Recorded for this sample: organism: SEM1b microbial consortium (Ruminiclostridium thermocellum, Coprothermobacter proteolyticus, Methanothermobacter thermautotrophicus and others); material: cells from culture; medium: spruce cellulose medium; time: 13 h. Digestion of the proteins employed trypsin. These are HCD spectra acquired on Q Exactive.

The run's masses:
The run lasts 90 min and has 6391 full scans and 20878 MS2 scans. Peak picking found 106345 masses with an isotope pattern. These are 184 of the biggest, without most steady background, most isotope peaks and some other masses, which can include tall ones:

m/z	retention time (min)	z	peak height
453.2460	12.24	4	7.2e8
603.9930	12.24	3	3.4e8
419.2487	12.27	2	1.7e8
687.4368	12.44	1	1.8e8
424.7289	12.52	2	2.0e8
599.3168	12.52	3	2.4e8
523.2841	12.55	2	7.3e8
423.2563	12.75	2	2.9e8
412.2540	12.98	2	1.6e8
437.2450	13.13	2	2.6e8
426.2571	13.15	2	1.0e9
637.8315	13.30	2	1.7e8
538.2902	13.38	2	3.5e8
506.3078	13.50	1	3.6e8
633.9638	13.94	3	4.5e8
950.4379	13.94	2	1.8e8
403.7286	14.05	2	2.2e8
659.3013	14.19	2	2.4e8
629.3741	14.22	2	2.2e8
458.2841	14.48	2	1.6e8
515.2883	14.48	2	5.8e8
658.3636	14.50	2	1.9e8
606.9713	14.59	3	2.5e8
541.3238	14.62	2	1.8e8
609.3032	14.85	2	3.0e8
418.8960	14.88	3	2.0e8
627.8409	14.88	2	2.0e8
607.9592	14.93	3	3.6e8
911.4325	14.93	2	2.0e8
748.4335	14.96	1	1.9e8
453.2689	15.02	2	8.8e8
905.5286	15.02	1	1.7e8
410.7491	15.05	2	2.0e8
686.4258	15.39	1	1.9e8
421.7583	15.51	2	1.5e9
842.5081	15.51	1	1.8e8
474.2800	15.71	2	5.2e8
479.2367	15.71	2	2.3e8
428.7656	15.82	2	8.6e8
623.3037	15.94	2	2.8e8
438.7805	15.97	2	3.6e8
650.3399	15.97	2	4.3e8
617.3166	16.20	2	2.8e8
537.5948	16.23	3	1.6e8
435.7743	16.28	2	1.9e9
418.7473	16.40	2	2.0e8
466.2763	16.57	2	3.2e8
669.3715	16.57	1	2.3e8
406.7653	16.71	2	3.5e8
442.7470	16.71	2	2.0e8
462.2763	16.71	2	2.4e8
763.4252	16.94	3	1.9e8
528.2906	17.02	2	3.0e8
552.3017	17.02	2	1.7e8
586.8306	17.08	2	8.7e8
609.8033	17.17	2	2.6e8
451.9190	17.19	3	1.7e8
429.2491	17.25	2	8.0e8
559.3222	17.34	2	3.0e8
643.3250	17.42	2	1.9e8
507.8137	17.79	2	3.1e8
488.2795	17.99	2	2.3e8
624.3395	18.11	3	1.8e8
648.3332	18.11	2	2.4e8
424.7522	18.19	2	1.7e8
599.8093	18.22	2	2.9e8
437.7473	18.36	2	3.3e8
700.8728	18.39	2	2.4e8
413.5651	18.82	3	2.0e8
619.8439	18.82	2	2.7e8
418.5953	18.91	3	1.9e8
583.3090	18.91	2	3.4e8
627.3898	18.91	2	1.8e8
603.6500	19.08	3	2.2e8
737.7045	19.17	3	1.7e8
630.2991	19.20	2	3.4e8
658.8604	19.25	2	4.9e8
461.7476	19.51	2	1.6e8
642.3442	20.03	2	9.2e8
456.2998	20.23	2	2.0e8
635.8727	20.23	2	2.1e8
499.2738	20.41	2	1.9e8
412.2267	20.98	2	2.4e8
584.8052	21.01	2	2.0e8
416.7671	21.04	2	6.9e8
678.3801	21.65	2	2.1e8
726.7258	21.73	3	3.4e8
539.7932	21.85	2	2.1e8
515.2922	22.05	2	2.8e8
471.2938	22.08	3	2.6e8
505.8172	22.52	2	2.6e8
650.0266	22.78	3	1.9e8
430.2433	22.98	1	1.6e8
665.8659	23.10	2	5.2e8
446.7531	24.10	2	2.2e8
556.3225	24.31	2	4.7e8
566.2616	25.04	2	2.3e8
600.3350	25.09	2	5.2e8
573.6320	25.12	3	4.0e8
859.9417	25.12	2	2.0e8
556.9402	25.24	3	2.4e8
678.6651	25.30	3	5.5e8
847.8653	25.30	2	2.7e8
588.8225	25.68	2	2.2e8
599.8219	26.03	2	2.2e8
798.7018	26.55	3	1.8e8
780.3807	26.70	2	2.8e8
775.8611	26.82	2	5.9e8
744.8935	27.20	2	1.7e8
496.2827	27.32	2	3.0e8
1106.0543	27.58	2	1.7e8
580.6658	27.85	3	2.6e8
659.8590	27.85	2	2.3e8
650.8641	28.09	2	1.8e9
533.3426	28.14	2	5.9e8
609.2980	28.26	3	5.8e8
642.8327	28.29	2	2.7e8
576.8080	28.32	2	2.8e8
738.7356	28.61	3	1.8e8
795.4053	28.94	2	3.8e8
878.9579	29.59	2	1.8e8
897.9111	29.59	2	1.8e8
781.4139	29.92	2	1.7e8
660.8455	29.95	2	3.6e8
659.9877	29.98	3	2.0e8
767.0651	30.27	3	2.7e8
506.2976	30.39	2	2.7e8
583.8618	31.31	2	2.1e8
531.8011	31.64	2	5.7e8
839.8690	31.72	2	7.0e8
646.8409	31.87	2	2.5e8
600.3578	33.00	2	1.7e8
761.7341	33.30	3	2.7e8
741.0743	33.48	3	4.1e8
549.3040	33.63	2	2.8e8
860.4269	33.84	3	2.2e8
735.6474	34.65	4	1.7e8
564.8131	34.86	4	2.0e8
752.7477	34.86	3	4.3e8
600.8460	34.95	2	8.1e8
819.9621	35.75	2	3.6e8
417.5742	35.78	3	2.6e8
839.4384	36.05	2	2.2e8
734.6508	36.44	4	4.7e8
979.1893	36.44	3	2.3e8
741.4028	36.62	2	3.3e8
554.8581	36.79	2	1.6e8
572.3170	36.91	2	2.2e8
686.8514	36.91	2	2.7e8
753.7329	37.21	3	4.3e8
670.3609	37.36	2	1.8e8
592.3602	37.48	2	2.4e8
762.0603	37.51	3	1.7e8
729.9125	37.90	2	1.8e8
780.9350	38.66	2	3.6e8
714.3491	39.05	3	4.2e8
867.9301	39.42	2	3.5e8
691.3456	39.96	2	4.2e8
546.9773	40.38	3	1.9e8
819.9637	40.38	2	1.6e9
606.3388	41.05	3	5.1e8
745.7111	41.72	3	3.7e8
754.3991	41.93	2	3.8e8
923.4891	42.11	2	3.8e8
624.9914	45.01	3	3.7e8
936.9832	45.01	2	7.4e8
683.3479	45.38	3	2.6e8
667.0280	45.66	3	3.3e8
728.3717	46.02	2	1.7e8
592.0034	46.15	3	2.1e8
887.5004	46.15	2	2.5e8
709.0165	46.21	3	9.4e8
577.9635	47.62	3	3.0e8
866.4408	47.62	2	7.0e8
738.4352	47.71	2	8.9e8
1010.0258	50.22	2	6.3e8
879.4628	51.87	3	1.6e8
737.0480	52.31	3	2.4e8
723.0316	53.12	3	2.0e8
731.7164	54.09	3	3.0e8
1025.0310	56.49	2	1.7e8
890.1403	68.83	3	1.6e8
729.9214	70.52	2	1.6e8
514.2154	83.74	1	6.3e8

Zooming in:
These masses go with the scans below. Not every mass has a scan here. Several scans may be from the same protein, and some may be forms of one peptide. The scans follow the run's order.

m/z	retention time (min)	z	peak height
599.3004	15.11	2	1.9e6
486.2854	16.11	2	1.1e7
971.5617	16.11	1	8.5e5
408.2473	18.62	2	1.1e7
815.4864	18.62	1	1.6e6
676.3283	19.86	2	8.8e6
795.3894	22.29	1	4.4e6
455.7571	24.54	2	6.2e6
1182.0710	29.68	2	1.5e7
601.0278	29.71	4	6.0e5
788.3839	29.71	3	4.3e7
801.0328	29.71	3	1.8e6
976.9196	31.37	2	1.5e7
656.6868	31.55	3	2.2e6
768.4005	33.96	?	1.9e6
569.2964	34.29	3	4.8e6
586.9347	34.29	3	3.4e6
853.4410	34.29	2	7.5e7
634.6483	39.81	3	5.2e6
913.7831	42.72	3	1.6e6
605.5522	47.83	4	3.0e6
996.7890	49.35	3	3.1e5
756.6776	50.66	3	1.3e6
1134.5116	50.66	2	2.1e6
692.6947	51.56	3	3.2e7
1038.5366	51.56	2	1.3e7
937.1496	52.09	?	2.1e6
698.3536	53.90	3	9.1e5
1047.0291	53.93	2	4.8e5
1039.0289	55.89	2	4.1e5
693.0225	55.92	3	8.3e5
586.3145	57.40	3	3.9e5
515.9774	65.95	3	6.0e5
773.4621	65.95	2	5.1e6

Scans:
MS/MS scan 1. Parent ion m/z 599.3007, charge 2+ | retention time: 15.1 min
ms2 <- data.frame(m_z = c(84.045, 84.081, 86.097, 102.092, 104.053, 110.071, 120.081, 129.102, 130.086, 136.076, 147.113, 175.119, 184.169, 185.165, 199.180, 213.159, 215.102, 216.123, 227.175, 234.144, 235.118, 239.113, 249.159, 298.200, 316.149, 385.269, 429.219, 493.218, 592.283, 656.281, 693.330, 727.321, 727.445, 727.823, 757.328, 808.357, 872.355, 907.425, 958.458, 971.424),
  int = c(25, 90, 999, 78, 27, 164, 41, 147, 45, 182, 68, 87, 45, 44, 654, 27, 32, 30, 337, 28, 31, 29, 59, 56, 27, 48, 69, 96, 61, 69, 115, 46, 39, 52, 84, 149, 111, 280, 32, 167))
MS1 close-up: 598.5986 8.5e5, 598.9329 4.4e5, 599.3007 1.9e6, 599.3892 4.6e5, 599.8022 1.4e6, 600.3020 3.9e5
Sequence: IIVDTYGGM[+15.9949]GR, confident, 99%
Protein: S-adenosylmethionine synthase (metK2, L7VVE3, Thermoclostridium stercorarium)
Peak identities: 175.12 (y1), 493.22 (y5), 656.28 (y6), 757.33 (y7), 872.36 (y8), 971.42 (y9), 227.18 (b2), 429.22 (y5-CH4SO), 592.28 (y6-CH4SO), 693.33 (y7-CH4SO), 808.36 (y8-CH4SO), 907.43 (y9-CH4SO), 199.18 (a2), 185.17 (IV-CO internal), 213.16 (IV internal), 215.10 (VD internal), 316.15 (VDT internal), 86.10 (Imm-L/I), 104.05 (Imm-M), 136.08 (Imm-Y)

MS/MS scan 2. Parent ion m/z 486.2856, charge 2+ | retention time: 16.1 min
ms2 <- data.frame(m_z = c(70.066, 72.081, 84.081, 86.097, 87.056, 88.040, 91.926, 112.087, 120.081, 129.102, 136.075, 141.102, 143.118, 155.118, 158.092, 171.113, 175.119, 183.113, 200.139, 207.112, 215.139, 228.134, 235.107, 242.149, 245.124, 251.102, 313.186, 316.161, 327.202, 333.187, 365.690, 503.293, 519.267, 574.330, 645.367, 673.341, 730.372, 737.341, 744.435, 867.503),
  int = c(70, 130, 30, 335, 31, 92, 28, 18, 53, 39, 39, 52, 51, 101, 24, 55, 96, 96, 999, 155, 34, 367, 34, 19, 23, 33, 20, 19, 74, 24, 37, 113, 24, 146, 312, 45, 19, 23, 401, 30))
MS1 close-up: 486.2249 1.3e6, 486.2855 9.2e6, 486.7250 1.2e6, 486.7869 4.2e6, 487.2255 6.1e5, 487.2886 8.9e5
Sequence: NIVAAGLASR, confident, 99%
Protein: S-adenosylmethionine synthase (metK2, L7VVE3, Thermoclostridium stercorarium)
Peak identities: 175.12 (y1), 333.19 (y3), 503.29 (y5), 574.33 (y6), 645.37 (y7), 744.44 (y8), 228.13 (b2), 327.20 (b3), 158.09 (y1-NH3), 245.12 (y2-NH3), 316.16 (y3-NH3), 87.06 (a1), 200.14 (a2), 143.12 (VA-CO internal), 171.11 (VA internal), 242.15 (VAA internal), 313.19 (AAGL internal), 72.08 (Imm-V), 86.10 (Imm-L/I), 112.09 (Imm-R-NH3)

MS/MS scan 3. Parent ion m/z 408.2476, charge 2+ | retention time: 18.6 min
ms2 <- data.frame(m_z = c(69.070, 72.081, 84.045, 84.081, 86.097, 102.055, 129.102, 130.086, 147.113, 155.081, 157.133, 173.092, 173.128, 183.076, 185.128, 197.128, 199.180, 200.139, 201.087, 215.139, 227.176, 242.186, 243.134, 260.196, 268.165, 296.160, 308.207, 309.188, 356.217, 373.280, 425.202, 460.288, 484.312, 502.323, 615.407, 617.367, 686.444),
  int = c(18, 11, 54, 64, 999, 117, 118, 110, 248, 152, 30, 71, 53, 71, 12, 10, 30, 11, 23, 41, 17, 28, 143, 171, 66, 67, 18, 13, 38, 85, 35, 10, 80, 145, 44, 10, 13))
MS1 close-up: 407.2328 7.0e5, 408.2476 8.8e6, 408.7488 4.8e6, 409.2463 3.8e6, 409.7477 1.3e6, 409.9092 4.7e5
Sequence: EAIEILK, fairly confident, 90%
Peak identities: 147.11 (y1), 260.20 (y2), 373.28 (y3), 502.32 (y4), 615.41 (y5), 308.21 (y5++), 686.44 (y6), 201.09 (b2), 129.10 (y1-H2O), 130.09 (y1-NH3), 242.19 (y2-H2O), 484.31 (y4-H2O), 183.08 (b2-H2O), 296.16 (b3-H2O), 425.20 (b4-H2O), 102.06 (a1), 173.09 (a2), 157.13 (AI-CO internal), 185.13 (AI internal), 199.18 (IL-CO internal), 215.14 (IE-CO internal), 227.18 (IL internal), 243.13 (IE internal), 356.22 (IEI internal), 84.05 (Imm-E-H2O), 84.08 (Imm-K-NH3), 86.10 (Imm-L/I)

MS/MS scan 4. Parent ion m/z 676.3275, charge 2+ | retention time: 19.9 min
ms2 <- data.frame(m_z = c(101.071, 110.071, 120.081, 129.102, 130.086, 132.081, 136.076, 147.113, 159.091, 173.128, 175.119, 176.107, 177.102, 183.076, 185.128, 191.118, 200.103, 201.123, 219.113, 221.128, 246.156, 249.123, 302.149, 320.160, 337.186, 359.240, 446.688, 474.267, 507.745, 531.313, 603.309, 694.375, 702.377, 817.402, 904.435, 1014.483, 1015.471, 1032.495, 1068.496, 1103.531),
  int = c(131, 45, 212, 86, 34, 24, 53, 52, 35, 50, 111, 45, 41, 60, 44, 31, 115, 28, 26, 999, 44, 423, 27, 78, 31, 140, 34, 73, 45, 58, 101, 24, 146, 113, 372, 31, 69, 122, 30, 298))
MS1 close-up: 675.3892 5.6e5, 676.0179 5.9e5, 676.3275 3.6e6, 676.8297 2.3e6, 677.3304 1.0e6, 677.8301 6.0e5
Sequence: TFAQSDVEDLAR, confident, 99%
Protein: Ornithine carbamoyltransferase (Cthe_1869, A3DGL1, Acetivibrio thermocellus)
Peak identities: 175.12 (y1), 246.16 (y2), 359.24 (y3), 474.27 (y4), 603.31 (y5), 702.38 (y6), 817.40 (y7), 904.44 (y8), 1032.50 (y9), 1103.53 (y10), 249.12 (b2), 320.16 (b3), 1014.48 (y9-H2O), 1015.47 (y9-NH3), 507.75 (y9-H2O++), 302.15 (b3-H2O), 221.13 (a2), 185.13 (LA internal), 191.12 (FA-CO internal), 200.10 (AQ internal), 219.11 (FA internal), 101.07 (Imm-Q), 120.08 (Imm-F)

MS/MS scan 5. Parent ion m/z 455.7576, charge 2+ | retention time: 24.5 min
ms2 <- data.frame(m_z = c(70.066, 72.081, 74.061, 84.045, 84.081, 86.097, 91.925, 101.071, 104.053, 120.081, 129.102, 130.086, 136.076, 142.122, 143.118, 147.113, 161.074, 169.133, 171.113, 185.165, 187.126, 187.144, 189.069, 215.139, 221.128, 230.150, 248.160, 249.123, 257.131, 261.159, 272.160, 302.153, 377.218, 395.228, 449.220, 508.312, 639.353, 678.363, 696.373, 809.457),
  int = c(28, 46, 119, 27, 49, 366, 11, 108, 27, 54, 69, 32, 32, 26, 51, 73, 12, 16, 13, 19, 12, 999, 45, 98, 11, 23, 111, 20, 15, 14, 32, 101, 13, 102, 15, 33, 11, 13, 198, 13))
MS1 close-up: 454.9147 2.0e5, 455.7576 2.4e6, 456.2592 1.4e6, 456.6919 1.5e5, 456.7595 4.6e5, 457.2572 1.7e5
Sequence: TLGMIFTK, confident, 99%
Protein: Ornithine carbamoyltransferase (Cthe_1869, A3DGL1, Acetivibrio thermocellus)
Peak identities: 147.11 (y1), 248.16 (y2), 395.23 (y3), 508.31 (y4), 639.35 (y5), 696.37 (y6), 809.46 (y7), 215.14 (b2), 272.16 (b3), 129.10 (y1-H2O), 130.09 (y1-NH3), 230.15 (y2-H2O), 377.22 (y3-H2O), 678.36 (y6-H2O), 74.06 (a1), 187.14 (a2), 143.12 (LG-CO internal), 161.07 (GM-CO internal), 171.11 (LG internal), 189.07 (GM internal), 221.13 (FT-CO internal), 249.12 (FT internal), 261.16 (IF internal), 302.15 (LGM internal), 449.22 (GMIF internal), 84.08 (Imm-K-NH3), 86.10 (Imm-L/I), 104.05 (Imm-M), 120.08 (Imm-F)

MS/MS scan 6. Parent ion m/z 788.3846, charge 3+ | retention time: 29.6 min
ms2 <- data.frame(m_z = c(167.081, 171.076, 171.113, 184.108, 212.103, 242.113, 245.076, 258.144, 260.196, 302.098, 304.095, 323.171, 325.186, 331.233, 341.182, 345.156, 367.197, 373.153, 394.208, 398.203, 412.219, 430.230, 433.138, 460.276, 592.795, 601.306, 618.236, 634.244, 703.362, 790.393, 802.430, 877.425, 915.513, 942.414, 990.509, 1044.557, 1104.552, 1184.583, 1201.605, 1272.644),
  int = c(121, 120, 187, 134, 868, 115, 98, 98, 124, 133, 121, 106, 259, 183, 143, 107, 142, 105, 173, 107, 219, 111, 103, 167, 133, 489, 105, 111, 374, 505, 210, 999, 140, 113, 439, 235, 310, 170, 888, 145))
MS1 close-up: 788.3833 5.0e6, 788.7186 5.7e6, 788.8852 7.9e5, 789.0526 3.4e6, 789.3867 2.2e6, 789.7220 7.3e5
Sequence: GLSTAVGDEGGFAPNLSSNEEAIK, confident, 99%
Protein: Enolase (eno, F4LQU7, Tepidanaerobacter acetatoxydans)
Peak identities: 260.20 (y2), 331.23 (y3), 460.28 (y4), 703.36 (y6), 790.39 (y7), 877.43 (y8), 990.51 (y9), 1104.55 (y10), 1201.61 (y11), 601.31 (y11++), 1272.64 (y12), 171.11 (b2), 258.14 (b3), 430.23 (b5), 1184.58 (y11-NH3), 592.80 (y11-NH3++), 341.18 (b4-H2O), 412.22 (b5-H2O), 184.11 (PN-CO internal), 212.10 (PN internal), 245.08 (DE internal), 302.10 (GDE internal), 325.19 (PNL internal)

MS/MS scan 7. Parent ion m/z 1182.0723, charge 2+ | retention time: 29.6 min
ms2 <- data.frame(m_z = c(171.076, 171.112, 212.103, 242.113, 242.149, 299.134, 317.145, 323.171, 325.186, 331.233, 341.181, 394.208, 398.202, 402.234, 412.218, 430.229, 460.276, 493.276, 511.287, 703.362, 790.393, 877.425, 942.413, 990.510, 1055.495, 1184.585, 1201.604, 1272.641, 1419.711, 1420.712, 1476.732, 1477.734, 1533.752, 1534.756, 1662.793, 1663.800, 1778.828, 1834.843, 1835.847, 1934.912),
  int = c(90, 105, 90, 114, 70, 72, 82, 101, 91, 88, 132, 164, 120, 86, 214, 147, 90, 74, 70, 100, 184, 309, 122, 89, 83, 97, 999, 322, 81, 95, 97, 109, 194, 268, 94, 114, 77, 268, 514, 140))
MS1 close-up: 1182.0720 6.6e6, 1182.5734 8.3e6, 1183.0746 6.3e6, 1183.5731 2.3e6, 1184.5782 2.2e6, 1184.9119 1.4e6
The same neutral mass as scan 6, in a different charge state and at about the same time. Recurring here: that scan's y3, y4, y6, y7, y8, y9, y11 and y12.
Sequence: GLSTAVGDEGGFAPNLSSNEEAIK, confident, 99%
Protein: Enolase (eno, F4LQU7, Tepidanaerobacter acetatoxydans)
Peak identities: 331.23 (y3), 460.28 (y4), 703.36 (y6), 790.39 (y7), 877.43 (y8), 990.51 (y9), 1201.60 (y11), 1272.64 (y12), 1419.71 (y13), 1476.73 (y14), 1533.75 (y15), 1662.79 (y16), 1834.84 (y18), 171.11 (b2), 430.23 (b5), 1184.59 (y11-NH3), 341.18 (b4-H2O), 412.22 (b5-H2O), 511.29 (b6-H2O), 402.23 (a5), 212.10 (PN internal), 325.19 (PNL internal), 1420.71 (y13 isotope), 1477.73 (y14 isotope), 1534.76 (y15 isotope), 1663.80 (y16 isotope), 1835.85 (y18 isotope)

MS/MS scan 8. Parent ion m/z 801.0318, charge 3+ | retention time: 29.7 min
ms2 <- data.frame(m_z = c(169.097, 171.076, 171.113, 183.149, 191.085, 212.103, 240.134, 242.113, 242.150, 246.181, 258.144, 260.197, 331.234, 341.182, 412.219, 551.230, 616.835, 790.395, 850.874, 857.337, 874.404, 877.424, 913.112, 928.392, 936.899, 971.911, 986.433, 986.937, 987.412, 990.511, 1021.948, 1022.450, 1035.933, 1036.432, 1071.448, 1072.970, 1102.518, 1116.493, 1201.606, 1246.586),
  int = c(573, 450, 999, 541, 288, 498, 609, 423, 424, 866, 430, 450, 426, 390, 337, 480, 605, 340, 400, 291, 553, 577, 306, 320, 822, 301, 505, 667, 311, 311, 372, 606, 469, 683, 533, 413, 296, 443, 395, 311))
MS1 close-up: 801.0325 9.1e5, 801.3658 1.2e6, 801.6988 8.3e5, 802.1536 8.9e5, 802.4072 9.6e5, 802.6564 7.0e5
Relative to scan 6, the neutral mass is about 37.94 Da heavier. Shared peaks include scan 6's b2, b3, y2, y3, y7, y8, y9 and y11.
Sequence: GLSTAVGDEGGFAPNLSSNEEAIK plus a calcium ion in place of two protons (+37.947 Da), site not determined, fairly confident, 90%
Protein: Enolase (eno, F4LQU7, Tepidanaerobacter acetatoxydans)
Peak identities: 260.20 (y2), 331.23 (y3), 790.40 (y7), 877.42 (y8), 990.51 (y9), 1201.61 (y11), 850.87 (y16++), 936.90 (y18++), 986.43 (y19++), 1021.95 (y20++), 171.11 (b2), 258.14 (b3), 928.39 (y18-NH3++), 240.13 (b3-H2O), 341.18 (b4-H2O), 412.22 (b5-H2O), 169.10 (AP internal), 212.10 (PN internal), 986.94 (y19++ isotope), 1022.45 (y20++ isotope)

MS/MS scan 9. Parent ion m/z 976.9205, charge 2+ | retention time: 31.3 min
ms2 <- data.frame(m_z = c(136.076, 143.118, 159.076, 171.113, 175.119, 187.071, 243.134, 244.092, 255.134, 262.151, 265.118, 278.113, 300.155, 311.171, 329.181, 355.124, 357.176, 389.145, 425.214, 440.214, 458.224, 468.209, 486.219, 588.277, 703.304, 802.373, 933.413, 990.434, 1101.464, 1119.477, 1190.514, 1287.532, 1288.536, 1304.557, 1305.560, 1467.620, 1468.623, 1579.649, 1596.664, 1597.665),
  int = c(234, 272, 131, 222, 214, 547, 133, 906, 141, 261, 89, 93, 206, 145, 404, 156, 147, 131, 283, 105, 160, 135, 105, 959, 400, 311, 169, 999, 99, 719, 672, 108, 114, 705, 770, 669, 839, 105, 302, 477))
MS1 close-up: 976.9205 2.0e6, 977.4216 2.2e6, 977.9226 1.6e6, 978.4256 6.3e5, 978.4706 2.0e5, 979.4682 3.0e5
Sequence: GEGLEYD[+57.0215]AAGM[+15.9949]VDYYAR, leaning, 65%
Protein: Enolase (eno, F4LQU7, Tepidanaerobacter acetatoxydans), if the peptide is right
Peak identities: 175.12 (y1), 933.41 (y7), 990.43 (y8), 1304.56 (y11), 1467.62 (y12), 1596.66 (y13), 187.07 (b2), 244.09 (b3), 357.18 (b4), 486.22 (b5), 1287.53 (y11-NH3), 1579.65 (y13-NH3), 468.21 (b5-H2O), 159.08 (a2), 329.18 (a4), 458.22 (a5), 143.12 (GL-CO internal), 171.11 (GL internal), 243.13 (LE internal), 300.16 (EGL internal), 136.08 (Imm-Y), 1288.54 (y11-NH3 isotope), 1305.56 (y11 isotope), 1468.62 (y12 isotope), 1597.67 (y13 isotope)

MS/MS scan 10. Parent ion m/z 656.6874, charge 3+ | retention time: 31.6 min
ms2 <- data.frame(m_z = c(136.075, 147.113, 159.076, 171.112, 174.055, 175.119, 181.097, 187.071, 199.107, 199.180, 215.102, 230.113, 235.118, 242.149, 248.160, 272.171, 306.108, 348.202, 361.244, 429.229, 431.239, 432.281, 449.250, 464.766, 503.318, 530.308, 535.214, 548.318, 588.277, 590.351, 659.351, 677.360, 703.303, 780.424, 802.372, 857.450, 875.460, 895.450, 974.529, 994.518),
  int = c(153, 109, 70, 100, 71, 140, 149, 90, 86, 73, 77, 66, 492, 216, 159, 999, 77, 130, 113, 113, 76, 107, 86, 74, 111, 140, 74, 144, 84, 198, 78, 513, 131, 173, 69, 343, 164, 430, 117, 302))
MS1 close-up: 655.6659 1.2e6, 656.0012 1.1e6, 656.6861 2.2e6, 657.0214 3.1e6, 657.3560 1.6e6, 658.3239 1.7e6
Sequence: no reliable match

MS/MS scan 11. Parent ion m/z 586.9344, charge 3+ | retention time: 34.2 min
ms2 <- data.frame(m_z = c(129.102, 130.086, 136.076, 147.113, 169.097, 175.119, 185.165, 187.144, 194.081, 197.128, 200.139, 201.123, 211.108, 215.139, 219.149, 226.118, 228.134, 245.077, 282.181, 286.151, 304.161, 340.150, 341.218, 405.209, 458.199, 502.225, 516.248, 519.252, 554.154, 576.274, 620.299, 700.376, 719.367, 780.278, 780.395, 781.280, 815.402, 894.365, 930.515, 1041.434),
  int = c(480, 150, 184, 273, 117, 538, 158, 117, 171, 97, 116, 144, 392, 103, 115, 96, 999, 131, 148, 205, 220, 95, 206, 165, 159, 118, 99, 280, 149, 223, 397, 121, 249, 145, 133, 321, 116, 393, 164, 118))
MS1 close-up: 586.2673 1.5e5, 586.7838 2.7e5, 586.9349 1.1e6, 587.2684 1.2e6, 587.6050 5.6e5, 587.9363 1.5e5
Sequence: VQLVGDDLFVTNTER and an iron(III) ion in place of three protons (+52.911 Da), position not fixed by the fragments, fairly confident, 90%
Protein: Enolase (eno, F4LQU7, Tepidanaerobacter acetatoxydans)
Peak identities: 175.12 (y1), 304.16 (y2), 405.21 (y3), 519.25 (y4), 620.30 (y5), 719.37 (y6), 228.13 (b2), 341.22 (b3), 780.28 (b7), 286.15 (y2-H2O), 502.23 (y4-NH3), 211.11 (b2-NH3), 200.14 (a2), 201.12 (VT internal)

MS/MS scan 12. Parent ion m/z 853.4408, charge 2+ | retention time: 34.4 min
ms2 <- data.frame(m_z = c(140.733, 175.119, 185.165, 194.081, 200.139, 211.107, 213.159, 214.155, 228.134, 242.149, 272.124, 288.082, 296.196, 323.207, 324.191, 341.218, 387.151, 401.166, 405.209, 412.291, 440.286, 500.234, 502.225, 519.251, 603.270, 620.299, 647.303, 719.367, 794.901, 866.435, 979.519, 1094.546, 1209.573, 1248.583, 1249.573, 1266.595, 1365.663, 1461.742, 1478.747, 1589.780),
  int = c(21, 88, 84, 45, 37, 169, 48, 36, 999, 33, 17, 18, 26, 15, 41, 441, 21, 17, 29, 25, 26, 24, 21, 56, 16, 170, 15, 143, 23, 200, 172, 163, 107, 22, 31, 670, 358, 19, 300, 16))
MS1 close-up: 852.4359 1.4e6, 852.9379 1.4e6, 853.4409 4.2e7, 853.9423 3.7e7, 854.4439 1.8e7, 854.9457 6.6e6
Relative to scan 11, the neutral mass is about 52.91 Da lighter. Recurring here: that scan's b2, b3, y1, y3, y4, y5 and y6.
Sequence: VQLVGDDLFVTNTER, confident, 99%
Protein: Enolase (eno, F4LQU7, Tepidanaerobacter acetatoxydans)
Peak identities: 175.12 (y1), 405.21 (y3), 519.25 (y4), 620.30 (y5), 719.37 (y6), 866.44 (y7), 979.52 (y8), 1094.55 (y9), 1209.57 (y10), 1266.60 (y11), 1365.66 (y12), 1478.75 (y13), 228.13 (b2), 341.22 (b3), 440.29 (b4), 502.23 (y4-NH3), 603.27 (y5-NH3), 1248.58 (y11-H2O), 1249.57 (y11-NH3), 1589.78 (y14-NH3), 794.90 (y14-H2O++), 211.11 (b2-NH3), 323.21 (b3-H2O), 324.19 (b3-NH3), 200.14 (a2), 412.29 (a4), 185.17 (LV-CO internal), 213.16 (LV internal), 214.16 (QL-CO internal), 242.15 (QL internal), 272.12 (VGD internal), 288.08 (GDD internal), 387.15 (VGDD internal), 401.17 (GDDL internal)

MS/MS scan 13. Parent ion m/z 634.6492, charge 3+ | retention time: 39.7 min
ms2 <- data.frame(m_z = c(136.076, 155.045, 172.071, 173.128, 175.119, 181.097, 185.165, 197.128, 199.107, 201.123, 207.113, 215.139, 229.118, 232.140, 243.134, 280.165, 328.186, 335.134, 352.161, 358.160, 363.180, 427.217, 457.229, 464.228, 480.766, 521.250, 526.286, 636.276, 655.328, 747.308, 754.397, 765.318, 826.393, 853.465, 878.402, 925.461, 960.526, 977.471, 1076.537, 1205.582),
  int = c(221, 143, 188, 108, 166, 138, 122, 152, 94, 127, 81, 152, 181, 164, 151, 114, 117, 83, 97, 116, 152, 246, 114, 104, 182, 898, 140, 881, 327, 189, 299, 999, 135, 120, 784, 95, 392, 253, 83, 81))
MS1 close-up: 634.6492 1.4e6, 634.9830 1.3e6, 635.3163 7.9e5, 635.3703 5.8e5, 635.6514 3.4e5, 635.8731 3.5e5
Sequence: GNPTVEAE[+14.0157]VILEDGTMGR, tentative, 40%; alternatively GNPTVE[+14.0157]AEVILEDGTMGR, tentative, 40%
Protein: Enolase (eno, F4LQU7, Tepidanaerobacter acetatoxydans), if the peptide is right
Peak identities for the leading candidate: 175.12 (y1), 232.14 (y2), 363.18 (y3), 464.23 (y4), 521.25 (y5), 636.28 (y6), 765.32 (y7), 878.40 (y8), 172.07 (b2), 747.31 (y7-H2O), 155.05 (b2-NH3), 352.16 (b4-H2O), 173.13 (TV-CO internal), 181.10 (PT-H2O internal), 199.11 (PT internal), 201.12 (TV internal), 215.14 (E[+14.0157]V-CO internal), 229.12 (VE internal), 243.13 (E[+14.0157]V internal), 358.16 (LED internal), 427.22 (PTVE internal)

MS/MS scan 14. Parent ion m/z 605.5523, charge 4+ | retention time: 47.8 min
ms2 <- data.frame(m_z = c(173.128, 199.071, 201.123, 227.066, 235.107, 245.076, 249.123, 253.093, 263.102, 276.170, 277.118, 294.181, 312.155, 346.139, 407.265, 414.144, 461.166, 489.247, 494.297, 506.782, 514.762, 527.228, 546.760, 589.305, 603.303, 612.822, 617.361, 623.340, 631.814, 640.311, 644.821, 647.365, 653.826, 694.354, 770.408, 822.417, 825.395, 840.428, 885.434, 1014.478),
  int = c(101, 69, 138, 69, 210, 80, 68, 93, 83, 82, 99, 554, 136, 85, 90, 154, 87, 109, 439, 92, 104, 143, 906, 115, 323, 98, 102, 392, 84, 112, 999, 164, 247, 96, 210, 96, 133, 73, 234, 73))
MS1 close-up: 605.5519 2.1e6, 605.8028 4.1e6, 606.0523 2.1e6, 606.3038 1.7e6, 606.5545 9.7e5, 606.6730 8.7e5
Sequence: M[+15.9949]EHLISLHDLTVEDFESIFK, confident, 99%
Protein: Ornithine carbamoyltransferase (Cthe_1869, A3DGL1, Acetivibrio thermocellus)
Peak identities: 294.18 (y2), 407.27 (y3), 494.30 (y4), 623.34 (y5), 770.41 (y6), 885.43 (y7), 1014.48 (y8), 414.14 (b3), 527.23 (b4), 640.31 (b5), 840.43 (b7), 489.25 (b8++), 546.76 (b9++), 603.30 (b10++), 653.83 (b11++), 825.40 (b14++), 276.17 (y2-H2O), 822.42 (b7-H2O), 644.82 (b11-H2O++), 694.35 (b12-H2O++), 173.13 (IS-CO internal), 201.12 (IS internal), 227.07 (ED-H2O internal), 235.11 (DF-CO internal), 245.08 (ED internal), 249.12 (FE-CO internal), 253.09 (HD internal), 263.10 (DF internal), 277.12 (FE internal)

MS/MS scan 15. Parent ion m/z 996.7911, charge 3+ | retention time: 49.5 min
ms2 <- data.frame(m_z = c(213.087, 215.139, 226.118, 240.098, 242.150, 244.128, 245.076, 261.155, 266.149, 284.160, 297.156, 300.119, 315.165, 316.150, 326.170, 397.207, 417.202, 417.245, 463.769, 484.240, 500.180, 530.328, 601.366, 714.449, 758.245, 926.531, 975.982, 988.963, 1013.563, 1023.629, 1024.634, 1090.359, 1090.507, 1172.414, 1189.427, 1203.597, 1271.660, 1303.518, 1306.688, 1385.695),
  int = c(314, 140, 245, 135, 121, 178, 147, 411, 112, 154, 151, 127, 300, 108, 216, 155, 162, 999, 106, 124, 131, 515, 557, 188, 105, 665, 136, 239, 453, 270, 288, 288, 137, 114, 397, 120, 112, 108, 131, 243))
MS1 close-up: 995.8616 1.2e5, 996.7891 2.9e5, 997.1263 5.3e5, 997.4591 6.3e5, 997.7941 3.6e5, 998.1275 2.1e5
Sequence: YGFDC[+57.0215]DTC[+57.0215]AVITSIDEQSPDIALGVNK, fairly confident, 90%
Protein: S-adenosylmethionine synthase (metK2, L7VVE3, Thermoclostridium stercorarium)
Peak identities: 261.16 (y2), 417.25 (y4), 530.33 (y5), 601.37 (y6), 714.45 (y7), 926.53 (y9), 463.77 (y9++), 1013.56 (y10), 1385.70 (y13), 758.25 (b6), 1090.36 (b9), 1189.43 (b10), 244.13 (y2-NH3), 213.09 (PD internal), 215.14 (IT internal), 242.15 (ALG internal), 245.08 (DE internal), 300.12 (SPD internal), 316.15 (SID internal), 326.17 (PDI internal), 397.21 (PDIA internal)

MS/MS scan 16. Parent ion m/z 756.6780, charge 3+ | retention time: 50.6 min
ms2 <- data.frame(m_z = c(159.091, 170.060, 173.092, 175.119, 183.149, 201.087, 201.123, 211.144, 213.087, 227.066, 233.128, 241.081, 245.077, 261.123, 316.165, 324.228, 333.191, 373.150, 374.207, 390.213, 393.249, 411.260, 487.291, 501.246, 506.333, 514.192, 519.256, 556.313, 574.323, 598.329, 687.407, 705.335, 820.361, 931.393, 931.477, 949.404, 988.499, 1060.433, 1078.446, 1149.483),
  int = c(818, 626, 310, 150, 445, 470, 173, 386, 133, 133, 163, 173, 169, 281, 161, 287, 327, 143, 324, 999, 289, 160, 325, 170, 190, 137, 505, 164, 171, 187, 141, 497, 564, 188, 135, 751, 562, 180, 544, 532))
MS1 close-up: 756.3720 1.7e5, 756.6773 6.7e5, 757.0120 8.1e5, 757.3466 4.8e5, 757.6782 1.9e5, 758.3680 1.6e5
Sequence: YPIISIEDGMAEEDWEGWK, confident, 99%
Protein: Enolase (eno, F4LQU7, Tepidanaerobacter acetatoxydans)
Peak identities: 333.19 (y2), 390.21 (y3), 519.26 (y4), 705.34 (y5), 820.36 (y6), 949.40 (y7), 1078.45 (y8), 1149.48 (y9), 261.12 (b2), 374.21 (b3), 487.29 (b4), 574.32 (b5), 687.41 (b6), 931.48 (b8), 988.50 (b9), 316.17 (y2-NH3), 501.25 (y4-H2O), 931.39 (y7-H2O), 1060.43 (y8-H2O), 556.31 (b5-H2O), 233.13 (a2), 173.09 (AE-CO internal), 183.15 (PI-CO internal), 201.09 (AE internal), 201.12 (IS internal), 211.14 (PI internal), 227.07 (ED-H2O internal), 245.08 (ED internal), 324.23 (PII internal), 373.15 (WEG internal), 411.26 (PIIS internal), 159.09 (Imm-W)

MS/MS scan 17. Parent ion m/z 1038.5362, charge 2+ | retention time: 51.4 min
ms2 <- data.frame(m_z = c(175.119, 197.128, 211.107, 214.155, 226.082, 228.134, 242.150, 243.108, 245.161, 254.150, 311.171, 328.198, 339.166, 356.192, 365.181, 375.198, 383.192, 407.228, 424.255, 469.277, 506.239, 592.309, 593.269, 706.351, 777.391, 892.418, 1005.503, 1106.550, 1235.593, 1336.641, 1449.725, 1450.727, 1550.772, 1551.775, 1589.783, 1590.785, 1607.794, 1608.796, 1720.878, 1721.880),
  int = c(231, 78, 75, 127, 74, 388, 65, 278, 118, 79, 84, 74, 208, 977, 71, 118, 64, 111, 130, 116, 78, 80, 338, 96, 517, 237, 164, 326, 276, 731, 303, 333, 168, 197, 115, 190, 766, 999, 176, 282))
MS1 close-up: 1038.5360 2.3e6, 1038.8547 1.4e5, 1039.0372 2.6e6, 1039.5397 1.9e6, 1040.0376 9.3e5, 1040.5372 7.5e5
Sequence: LNQIGTLTETLDAISMAER, confident, 99%
Protein: Enolase (eno, F4LQU7, Tepidanaerobacter acetatoxydans)
Peak identities: 175.12 (y1), 375.20 (y3), 506.24 (y4), 593.27 (y5), 706.35 (y6), 777.39 (y7), 892.42 (y8), 1005.50 (y9), 1106.55 (y10), 1235.59 (y11), 1336.64 (y12), 1449.73 (y13), 1550.77 (y14), 1607.79 (y15), 1720.88 (y16), 228.13 (b2), 356.19 (b3), 469.28 (b4), 1589.78 (y15-H2O), 211.11 (b2-NH3), 339.17 (b3-NH3), 328.20 (a3), 214.16 (QI-CO internal), 242.15 (QI internal), 243.11 (NQ internal), 1450.73 (y13 isotope), 1551.78 (y14 isotope), 1590.79 (y15-H2O isotope), 1608.80 (y15 isotope), 1721.88 (y16 isotope)

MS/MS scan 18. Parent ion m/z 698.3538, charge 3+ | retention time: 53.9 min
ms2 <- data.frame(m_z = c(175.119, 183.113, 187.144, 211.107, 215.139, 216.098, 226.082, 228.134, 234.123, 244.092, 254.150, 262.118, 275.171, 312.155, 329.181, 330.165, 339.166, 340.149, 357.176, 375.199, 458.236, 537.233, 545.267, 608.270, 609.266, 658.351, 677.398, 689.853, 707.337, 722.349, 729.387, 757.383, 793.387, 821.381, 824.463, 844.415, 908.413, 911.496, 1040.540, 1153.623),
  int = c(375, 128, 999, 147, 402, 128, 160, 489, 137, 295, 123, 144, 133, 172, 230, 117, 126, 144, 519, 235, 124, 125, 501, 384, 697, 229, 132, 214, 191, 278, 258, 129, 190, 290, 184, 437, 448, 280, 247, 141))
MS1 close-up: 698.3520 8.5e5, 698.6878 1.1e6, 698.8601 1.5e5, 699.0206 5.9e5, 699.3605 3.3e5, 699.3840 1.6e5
Compared with scan 17, the neutral mass is about 16.98 Da heavier. Shared peaks include that scan's b2, y1 and y3.
Sequence: LNQ[+0.9840]IGTLTETLDAISM[+15.9949]AER, fairly confident, 90%
Protein: Enolase (eno, F4LQU7, Tepidanaerobacter acetatoxydans)
Peak identities: 175.12 (y1), 375.20 (y3), 609.27 (y5), 722.35 (y6), 793.39 (y7), 908.41 (y8), 228.13 (b2), 357.18 (b3), 458.24 (y4-CH4SO), 545.27 (y5-CH4SO), 658.35 (y6-CH4SO), 729.39 (y7-CH4SO), 844.42 (y8-CH4SO), 211.11 (b2-NH3), 339.17 (b3-H2O), 340.15 (b3-NH3), 329.18 (a3), 312.16 (TLD-H2O internal), 330.17 (TLD internal)

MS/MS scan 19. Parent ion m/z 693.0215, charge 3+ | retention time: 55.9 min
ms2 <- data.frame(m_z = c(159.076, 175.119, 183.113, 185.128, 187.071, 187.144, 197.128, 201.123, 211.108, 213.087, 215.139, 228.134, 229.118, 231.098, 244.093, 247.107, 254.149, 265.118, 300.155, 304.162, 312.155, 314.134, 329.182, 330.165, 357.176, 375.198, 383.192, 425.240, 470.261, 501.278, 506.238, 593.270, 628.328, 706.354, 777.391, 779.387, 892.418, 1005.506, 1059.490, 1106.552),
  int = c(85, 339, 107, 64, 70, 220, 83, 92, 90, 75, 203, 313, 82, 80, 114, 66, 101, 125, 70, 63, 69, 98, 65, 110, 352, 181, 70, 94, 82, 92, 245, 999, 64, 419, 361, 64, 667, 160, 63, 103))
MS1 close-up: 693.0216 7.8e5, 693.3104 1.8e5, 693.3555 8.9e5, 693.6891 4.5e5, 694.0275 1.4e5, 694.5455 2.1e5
Relative to scan 17, the neutral mass is about 0.98 Da heavier. Shared peaks include that scan's y3, y4, y5, y6, y7, y8, y9 and y10. Moved by the same mass: scan 17's b3 to 357.18, b4 to 470.26.
Sequence: LNQ[+0.9840]IGTLTETLDAISMAER, fairly confident, 90%; alternatively LN[+0.9840]QIGTLTETLDAISMAER, doubtful, 10%
Protein: Enolase (eno, F4LQU7, Tepidanaerobacter acetatoxydans)
Peak identities for the leading candidate: 175.12 (y1), 304.16 (y2), 375.20 (y3), 506.24 (y4), 593.27 (y5), 706.35 (y6), 777.39 (y7), 892.42 (y8), 1005.51 (y9), 1106.55 (y10), 228.13 (b2), 357.18 (b3), 470.26 (b4), 628.33 (b6), 211.11 (b2-NH3), 329.18 (a3), 159.08 (GT internal), 183.11 (IS-H2O internal), 185.13 (AI internal), 187.07 (DA internal), 187.14 (TL-CO internal), 197.13 (TL-H2O internal), 201.12 (IS internal), 213.09 (TE-H2O internal), 215.14 (TL internal), 229.12 (LD internal), 231.10 (TE internal), 244.09 (NQ[+0.9840] internal), 300.16 (Q[+0.9840]IG internal), 312.16 (TLD-H2O internal), 330.17 (TLD internal)

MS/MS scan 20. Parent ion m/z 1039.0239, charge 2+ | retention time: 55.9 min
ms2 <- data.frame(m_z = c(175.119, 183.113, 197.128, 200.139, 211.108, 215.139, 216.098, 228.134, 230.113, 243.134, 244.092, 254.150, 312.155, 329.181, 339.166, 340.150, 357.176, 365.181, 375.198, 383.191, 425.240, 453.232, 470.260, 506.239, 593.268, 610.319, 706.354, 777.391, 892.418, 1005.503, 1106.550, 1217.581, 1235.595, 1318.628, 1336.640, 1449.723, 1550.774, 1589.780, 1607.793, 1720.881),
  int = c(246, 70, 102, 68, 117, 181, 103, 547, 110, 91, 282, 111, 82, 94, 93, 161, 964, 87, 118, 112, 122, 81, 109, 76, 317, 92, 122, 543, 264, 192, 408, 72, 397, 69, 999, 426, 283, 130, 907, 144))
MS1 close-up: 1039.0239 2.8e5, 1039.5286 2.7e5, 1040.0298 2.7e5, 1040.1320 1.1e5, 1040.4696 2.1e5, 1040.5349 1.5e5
Same neutral mass as scan 19, at another charge and at about the same time. Recurring here: that scan's y3, y4, y5, y6, y7, y8, y9 and y10.
Sequence: LNQ[+0.9840]IGTLTETLDAISMAER, fairly confident, 95%
Protein: Enolase (eno, F4LQU7, Tepidanaerobacter acetatoxydans)
Peak identities: 175.12 (y1), 375.20 (y3), 506.24 (y4), 593.27 (y5), 706.35 (y6), 777.39 (y7), 892.42 (y8), 1005.50 (y9), 1106.55 (y10), 1235.60 (y11), 1336.64 (y12), 1449.72 (y13), 1550.77 (y14), 1607.79 (y15), 1720.88 (y16), 228.13 (b2), 357.18 (b3), 470.26 (b4), 1217.58 (y11-H2O), 1318.63 (y12-H2O), 1589.78 (y15-H2O), 211.11 (b2-NH3), 339.17 (b3-H2O), 340.15 (b3-NH3), 453.23 (b4-NH3), 610.32 (b6-H2O), 200.14 (a2), 329.18 (a3), 197.13 (TL-H2O internal), 215.14 (TL internal), 216.10 (NQ[+0.9840]-CO internal), 243.13 (Q[+0.9840]I internal), 244.09 (NQ[+0.9840] internal)

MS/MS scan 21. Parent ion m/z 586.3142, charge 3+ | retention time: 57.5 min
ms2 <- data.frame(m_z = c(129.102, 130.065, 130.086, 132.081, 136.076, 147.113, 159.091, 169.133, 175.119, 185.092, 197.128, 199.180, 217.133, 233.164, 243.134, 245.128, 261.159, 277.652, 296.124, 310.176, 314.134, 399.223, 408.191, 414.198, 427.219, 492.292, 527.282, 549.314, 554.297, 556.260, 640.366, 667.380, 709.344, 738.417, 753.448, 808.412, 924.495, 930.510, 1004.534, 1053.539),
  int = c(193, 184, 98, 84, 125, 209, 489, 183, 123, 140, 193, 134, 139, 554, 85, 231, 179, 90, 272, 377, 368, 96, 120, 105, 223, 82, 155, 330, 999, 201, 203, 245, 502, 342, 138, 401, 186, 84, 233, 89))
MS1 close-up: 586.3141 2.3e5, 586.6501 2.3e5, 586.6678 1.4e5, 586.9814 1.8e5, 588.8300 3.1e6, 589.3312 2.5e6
Sequence: not identified

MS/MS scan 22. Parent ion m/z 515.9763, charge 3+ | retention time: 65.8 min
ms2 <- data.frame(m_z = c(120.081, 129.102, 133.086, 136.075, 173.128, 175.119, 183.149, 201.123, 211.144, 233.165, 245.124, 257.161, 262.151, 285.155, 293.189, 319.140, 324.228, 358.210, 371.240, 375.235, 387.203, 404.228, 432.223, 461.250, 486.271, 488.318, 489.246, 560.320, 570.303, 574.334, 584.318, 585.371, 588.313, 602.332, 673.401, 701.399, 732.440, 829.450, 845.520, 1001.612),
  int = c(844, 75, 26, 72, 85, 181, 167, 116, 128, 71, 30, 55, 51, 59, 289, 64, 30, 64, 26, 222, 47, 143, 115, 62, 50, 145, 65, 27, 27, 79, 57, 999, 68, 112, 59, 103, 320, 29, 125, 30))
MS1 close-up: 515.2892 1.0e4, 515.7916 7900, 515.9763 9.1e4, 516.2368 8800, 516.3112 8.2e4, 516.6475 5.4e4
Sequence: FGVLQRLTLADKGK, tentative, 60%
Protein: ATP-dependent DNA helicase RecG (Anamo_0385, I4BUT5, Acetomicrobium mobile), if the peptide is right
Peak identities: 732.44 (y7), 845.52 (y8), 1001.61 (y9), 701.40 (b6), 129.10 (y1-H2O), 371.24 (RLT internal), 120.08 (Imm-F)

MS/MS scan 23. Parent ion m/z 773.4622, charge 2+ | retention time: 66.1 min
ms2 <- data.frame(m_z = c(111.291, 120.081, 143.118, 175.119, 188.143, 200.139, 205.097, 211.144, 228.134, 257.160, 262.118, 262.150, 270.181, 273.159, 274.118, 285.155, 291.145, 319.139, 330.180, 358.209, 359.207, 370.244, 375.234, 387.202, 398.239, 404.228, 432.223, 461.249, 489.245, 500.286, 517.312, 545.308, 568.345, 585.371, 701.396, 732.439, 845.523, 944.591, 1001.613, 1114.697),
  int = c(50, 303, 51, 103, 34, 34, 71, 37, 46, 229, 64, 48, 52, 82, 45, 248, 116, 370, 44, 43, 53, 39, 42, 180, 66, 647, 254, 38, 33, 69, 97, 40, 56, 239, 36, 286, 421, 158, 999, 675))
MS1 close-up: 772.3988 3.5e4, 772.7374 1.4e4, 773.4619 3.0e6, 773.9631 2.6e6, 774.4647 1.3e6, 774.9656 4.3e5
Sequence: FGVLQRLTLADKGK, leaning, 70%; alternatively FGVQLRLTLADKGK, doubtful, 10%
Protein: ATP-dependent DNA helicase RecG (Anamo_0385, I4BUT5, Acetomicrobium mobile), if the peptide is right
Peak identities for the leading candidate: 732.44 (y7), 845.52 (y8), 1001.61 (y9), 205.10 (b2), 545.31 (b5), 701.40 (b6), 500.29 (y5-H2O), 358.21 (y7-NH3++), 517.31 (a5), 270.18 (GVL internal), 398.24 (GVLQ internal), 120.08 (Imm-F)

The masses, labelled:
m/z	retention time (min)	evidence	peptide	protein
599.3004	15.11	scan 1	IIVDTYGGM[+15.9949]GR	metK2
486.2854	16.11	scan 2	NIVAAGLASR	metK2
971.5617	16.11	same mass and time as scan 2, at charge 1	NIVAAGLASR	metK2
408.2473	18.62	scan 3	EAIEILK	-
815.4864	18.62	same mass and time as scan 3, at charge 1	EAIEILK	-
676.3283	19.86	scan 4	TFAQSDVEDLAR	Ornithine carbamoyltransferase (A3DGL1)
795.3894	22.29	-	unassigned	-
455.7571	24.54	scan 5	TLGMIFTK	Ornithine carbamoyltransferase (A3DGL1)
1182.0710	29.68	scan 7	GLSTAVGDEGGFAPNLSSNEEAIK	eno
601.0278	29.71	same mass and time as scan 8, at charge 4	GLSTAVGDEGGFAPNLSSNEEAIK with a calcium ion in place of two protons (+37.947 Da); the site is not settled	eno
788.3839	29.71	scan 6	GLSTAVGDEGGFAPNLSSNEEAIK	eno
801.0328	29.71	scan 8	GLSTAVGDEGGFAPNLSSNEEAIK + a calcium ion in place of two protons (+37.947 Da) (site open)	eno
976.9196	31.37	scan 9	GEGLEYD[+57.0215]AAGM[+15.9949]VDYYAR (uncertain)	eno, if the peptide is right
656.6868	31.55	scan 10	unassigned	-
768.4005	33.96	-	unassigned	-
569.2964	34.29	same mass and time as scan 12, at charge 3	VQLVGDDLFVTNTER	eno
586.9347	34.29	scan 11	VQLVGDDLFVTNTER + an iron(III) ion in place of three protons (+52.911 Da) (site open)	eno
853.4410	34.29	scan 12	VQLVGDDLFVTNTER	eno
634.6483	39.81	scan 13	GNPTVEAE[+14.0157]VILEDGTMGR (only a guess)	eno, if the peptide is right
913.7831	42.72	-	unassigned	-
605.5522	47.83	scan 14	M[+15.9949]EHLISLHDLTVEDFESIFK	Ornithine carbamoyltransferase (A3DGL1)
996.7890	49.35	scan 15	YGFDC[+57.0215]DTC[+57.0215]AVITSIDEQSPDIALGVNK	metK2
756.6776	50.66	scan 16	YPIISIEDGMAEEDWEGWK	eno
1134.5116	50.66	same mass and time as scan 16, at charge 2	YPIISIEDGMAEEDWEGWK	eno
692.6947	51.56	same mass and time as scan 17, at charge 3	LNQIGTLTETLDAISMAER	eno
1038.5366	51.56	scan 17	LNQIGTLTETLDAISMAER	eno
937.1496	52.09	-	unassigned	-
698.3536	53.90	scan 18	LNQ[+0.9840]IGTLTETLDAISM[+15.9949]AER	eno
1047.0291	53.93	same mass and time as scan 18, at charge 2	LNQ[+0.9840]IGTLTETLDAISM[+15.9949]AER	eno
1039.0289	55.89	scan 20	LNQ[+0.9840]IGTLTETLDAISMAER	eno
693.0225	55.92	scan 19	LNQ[+0.9840]IGTLTETLDAISMAER (site uncertain)	eno
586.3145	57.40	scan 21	unassigned	-
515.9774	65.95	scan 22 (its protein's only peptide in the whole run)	FGVLQRLTLADKGK (uncertain)	ATP-dependent DNA helicase RecG (I4BUT5), if the peptide is right (rests on one peptide)
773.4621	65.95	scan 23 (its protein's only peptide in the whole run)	FGVLQRLTLADKGK (uncertain)	ATP-dependent DNA helicase RecG (I4BUT5), if the peptide is right (rests on one peptide)

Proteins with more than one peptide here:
- Scans 1, 2 and 15: 3 peptides of S-adenosylmethionine synthase (metK2, L7VVE3, Thermoclostridium stercorarium). These scans cover residues 83-109, 257-267 and 295-304 of its 395 residues.
- Scans 4, 5 and 14: 3 peptides of Ornithine carbamoyltransferase (Cthe_1869, A3DGL1, Acetivibrio thermocellus). These scans cover residues 1-20, 42-49 and 103-114 of its 307 residues.
- Scans 6, 7, 8, 11, 12, 16, 17, 18, 19 and 20: 4 peptides of Enolase (eno, F4LQU7, Tepidanaerobacter acetatoxydans). These scans cover residues 197-220, 279-297, 307-321 and 338-356 of its 428 residues. Scans 9 and 13 may belong here too.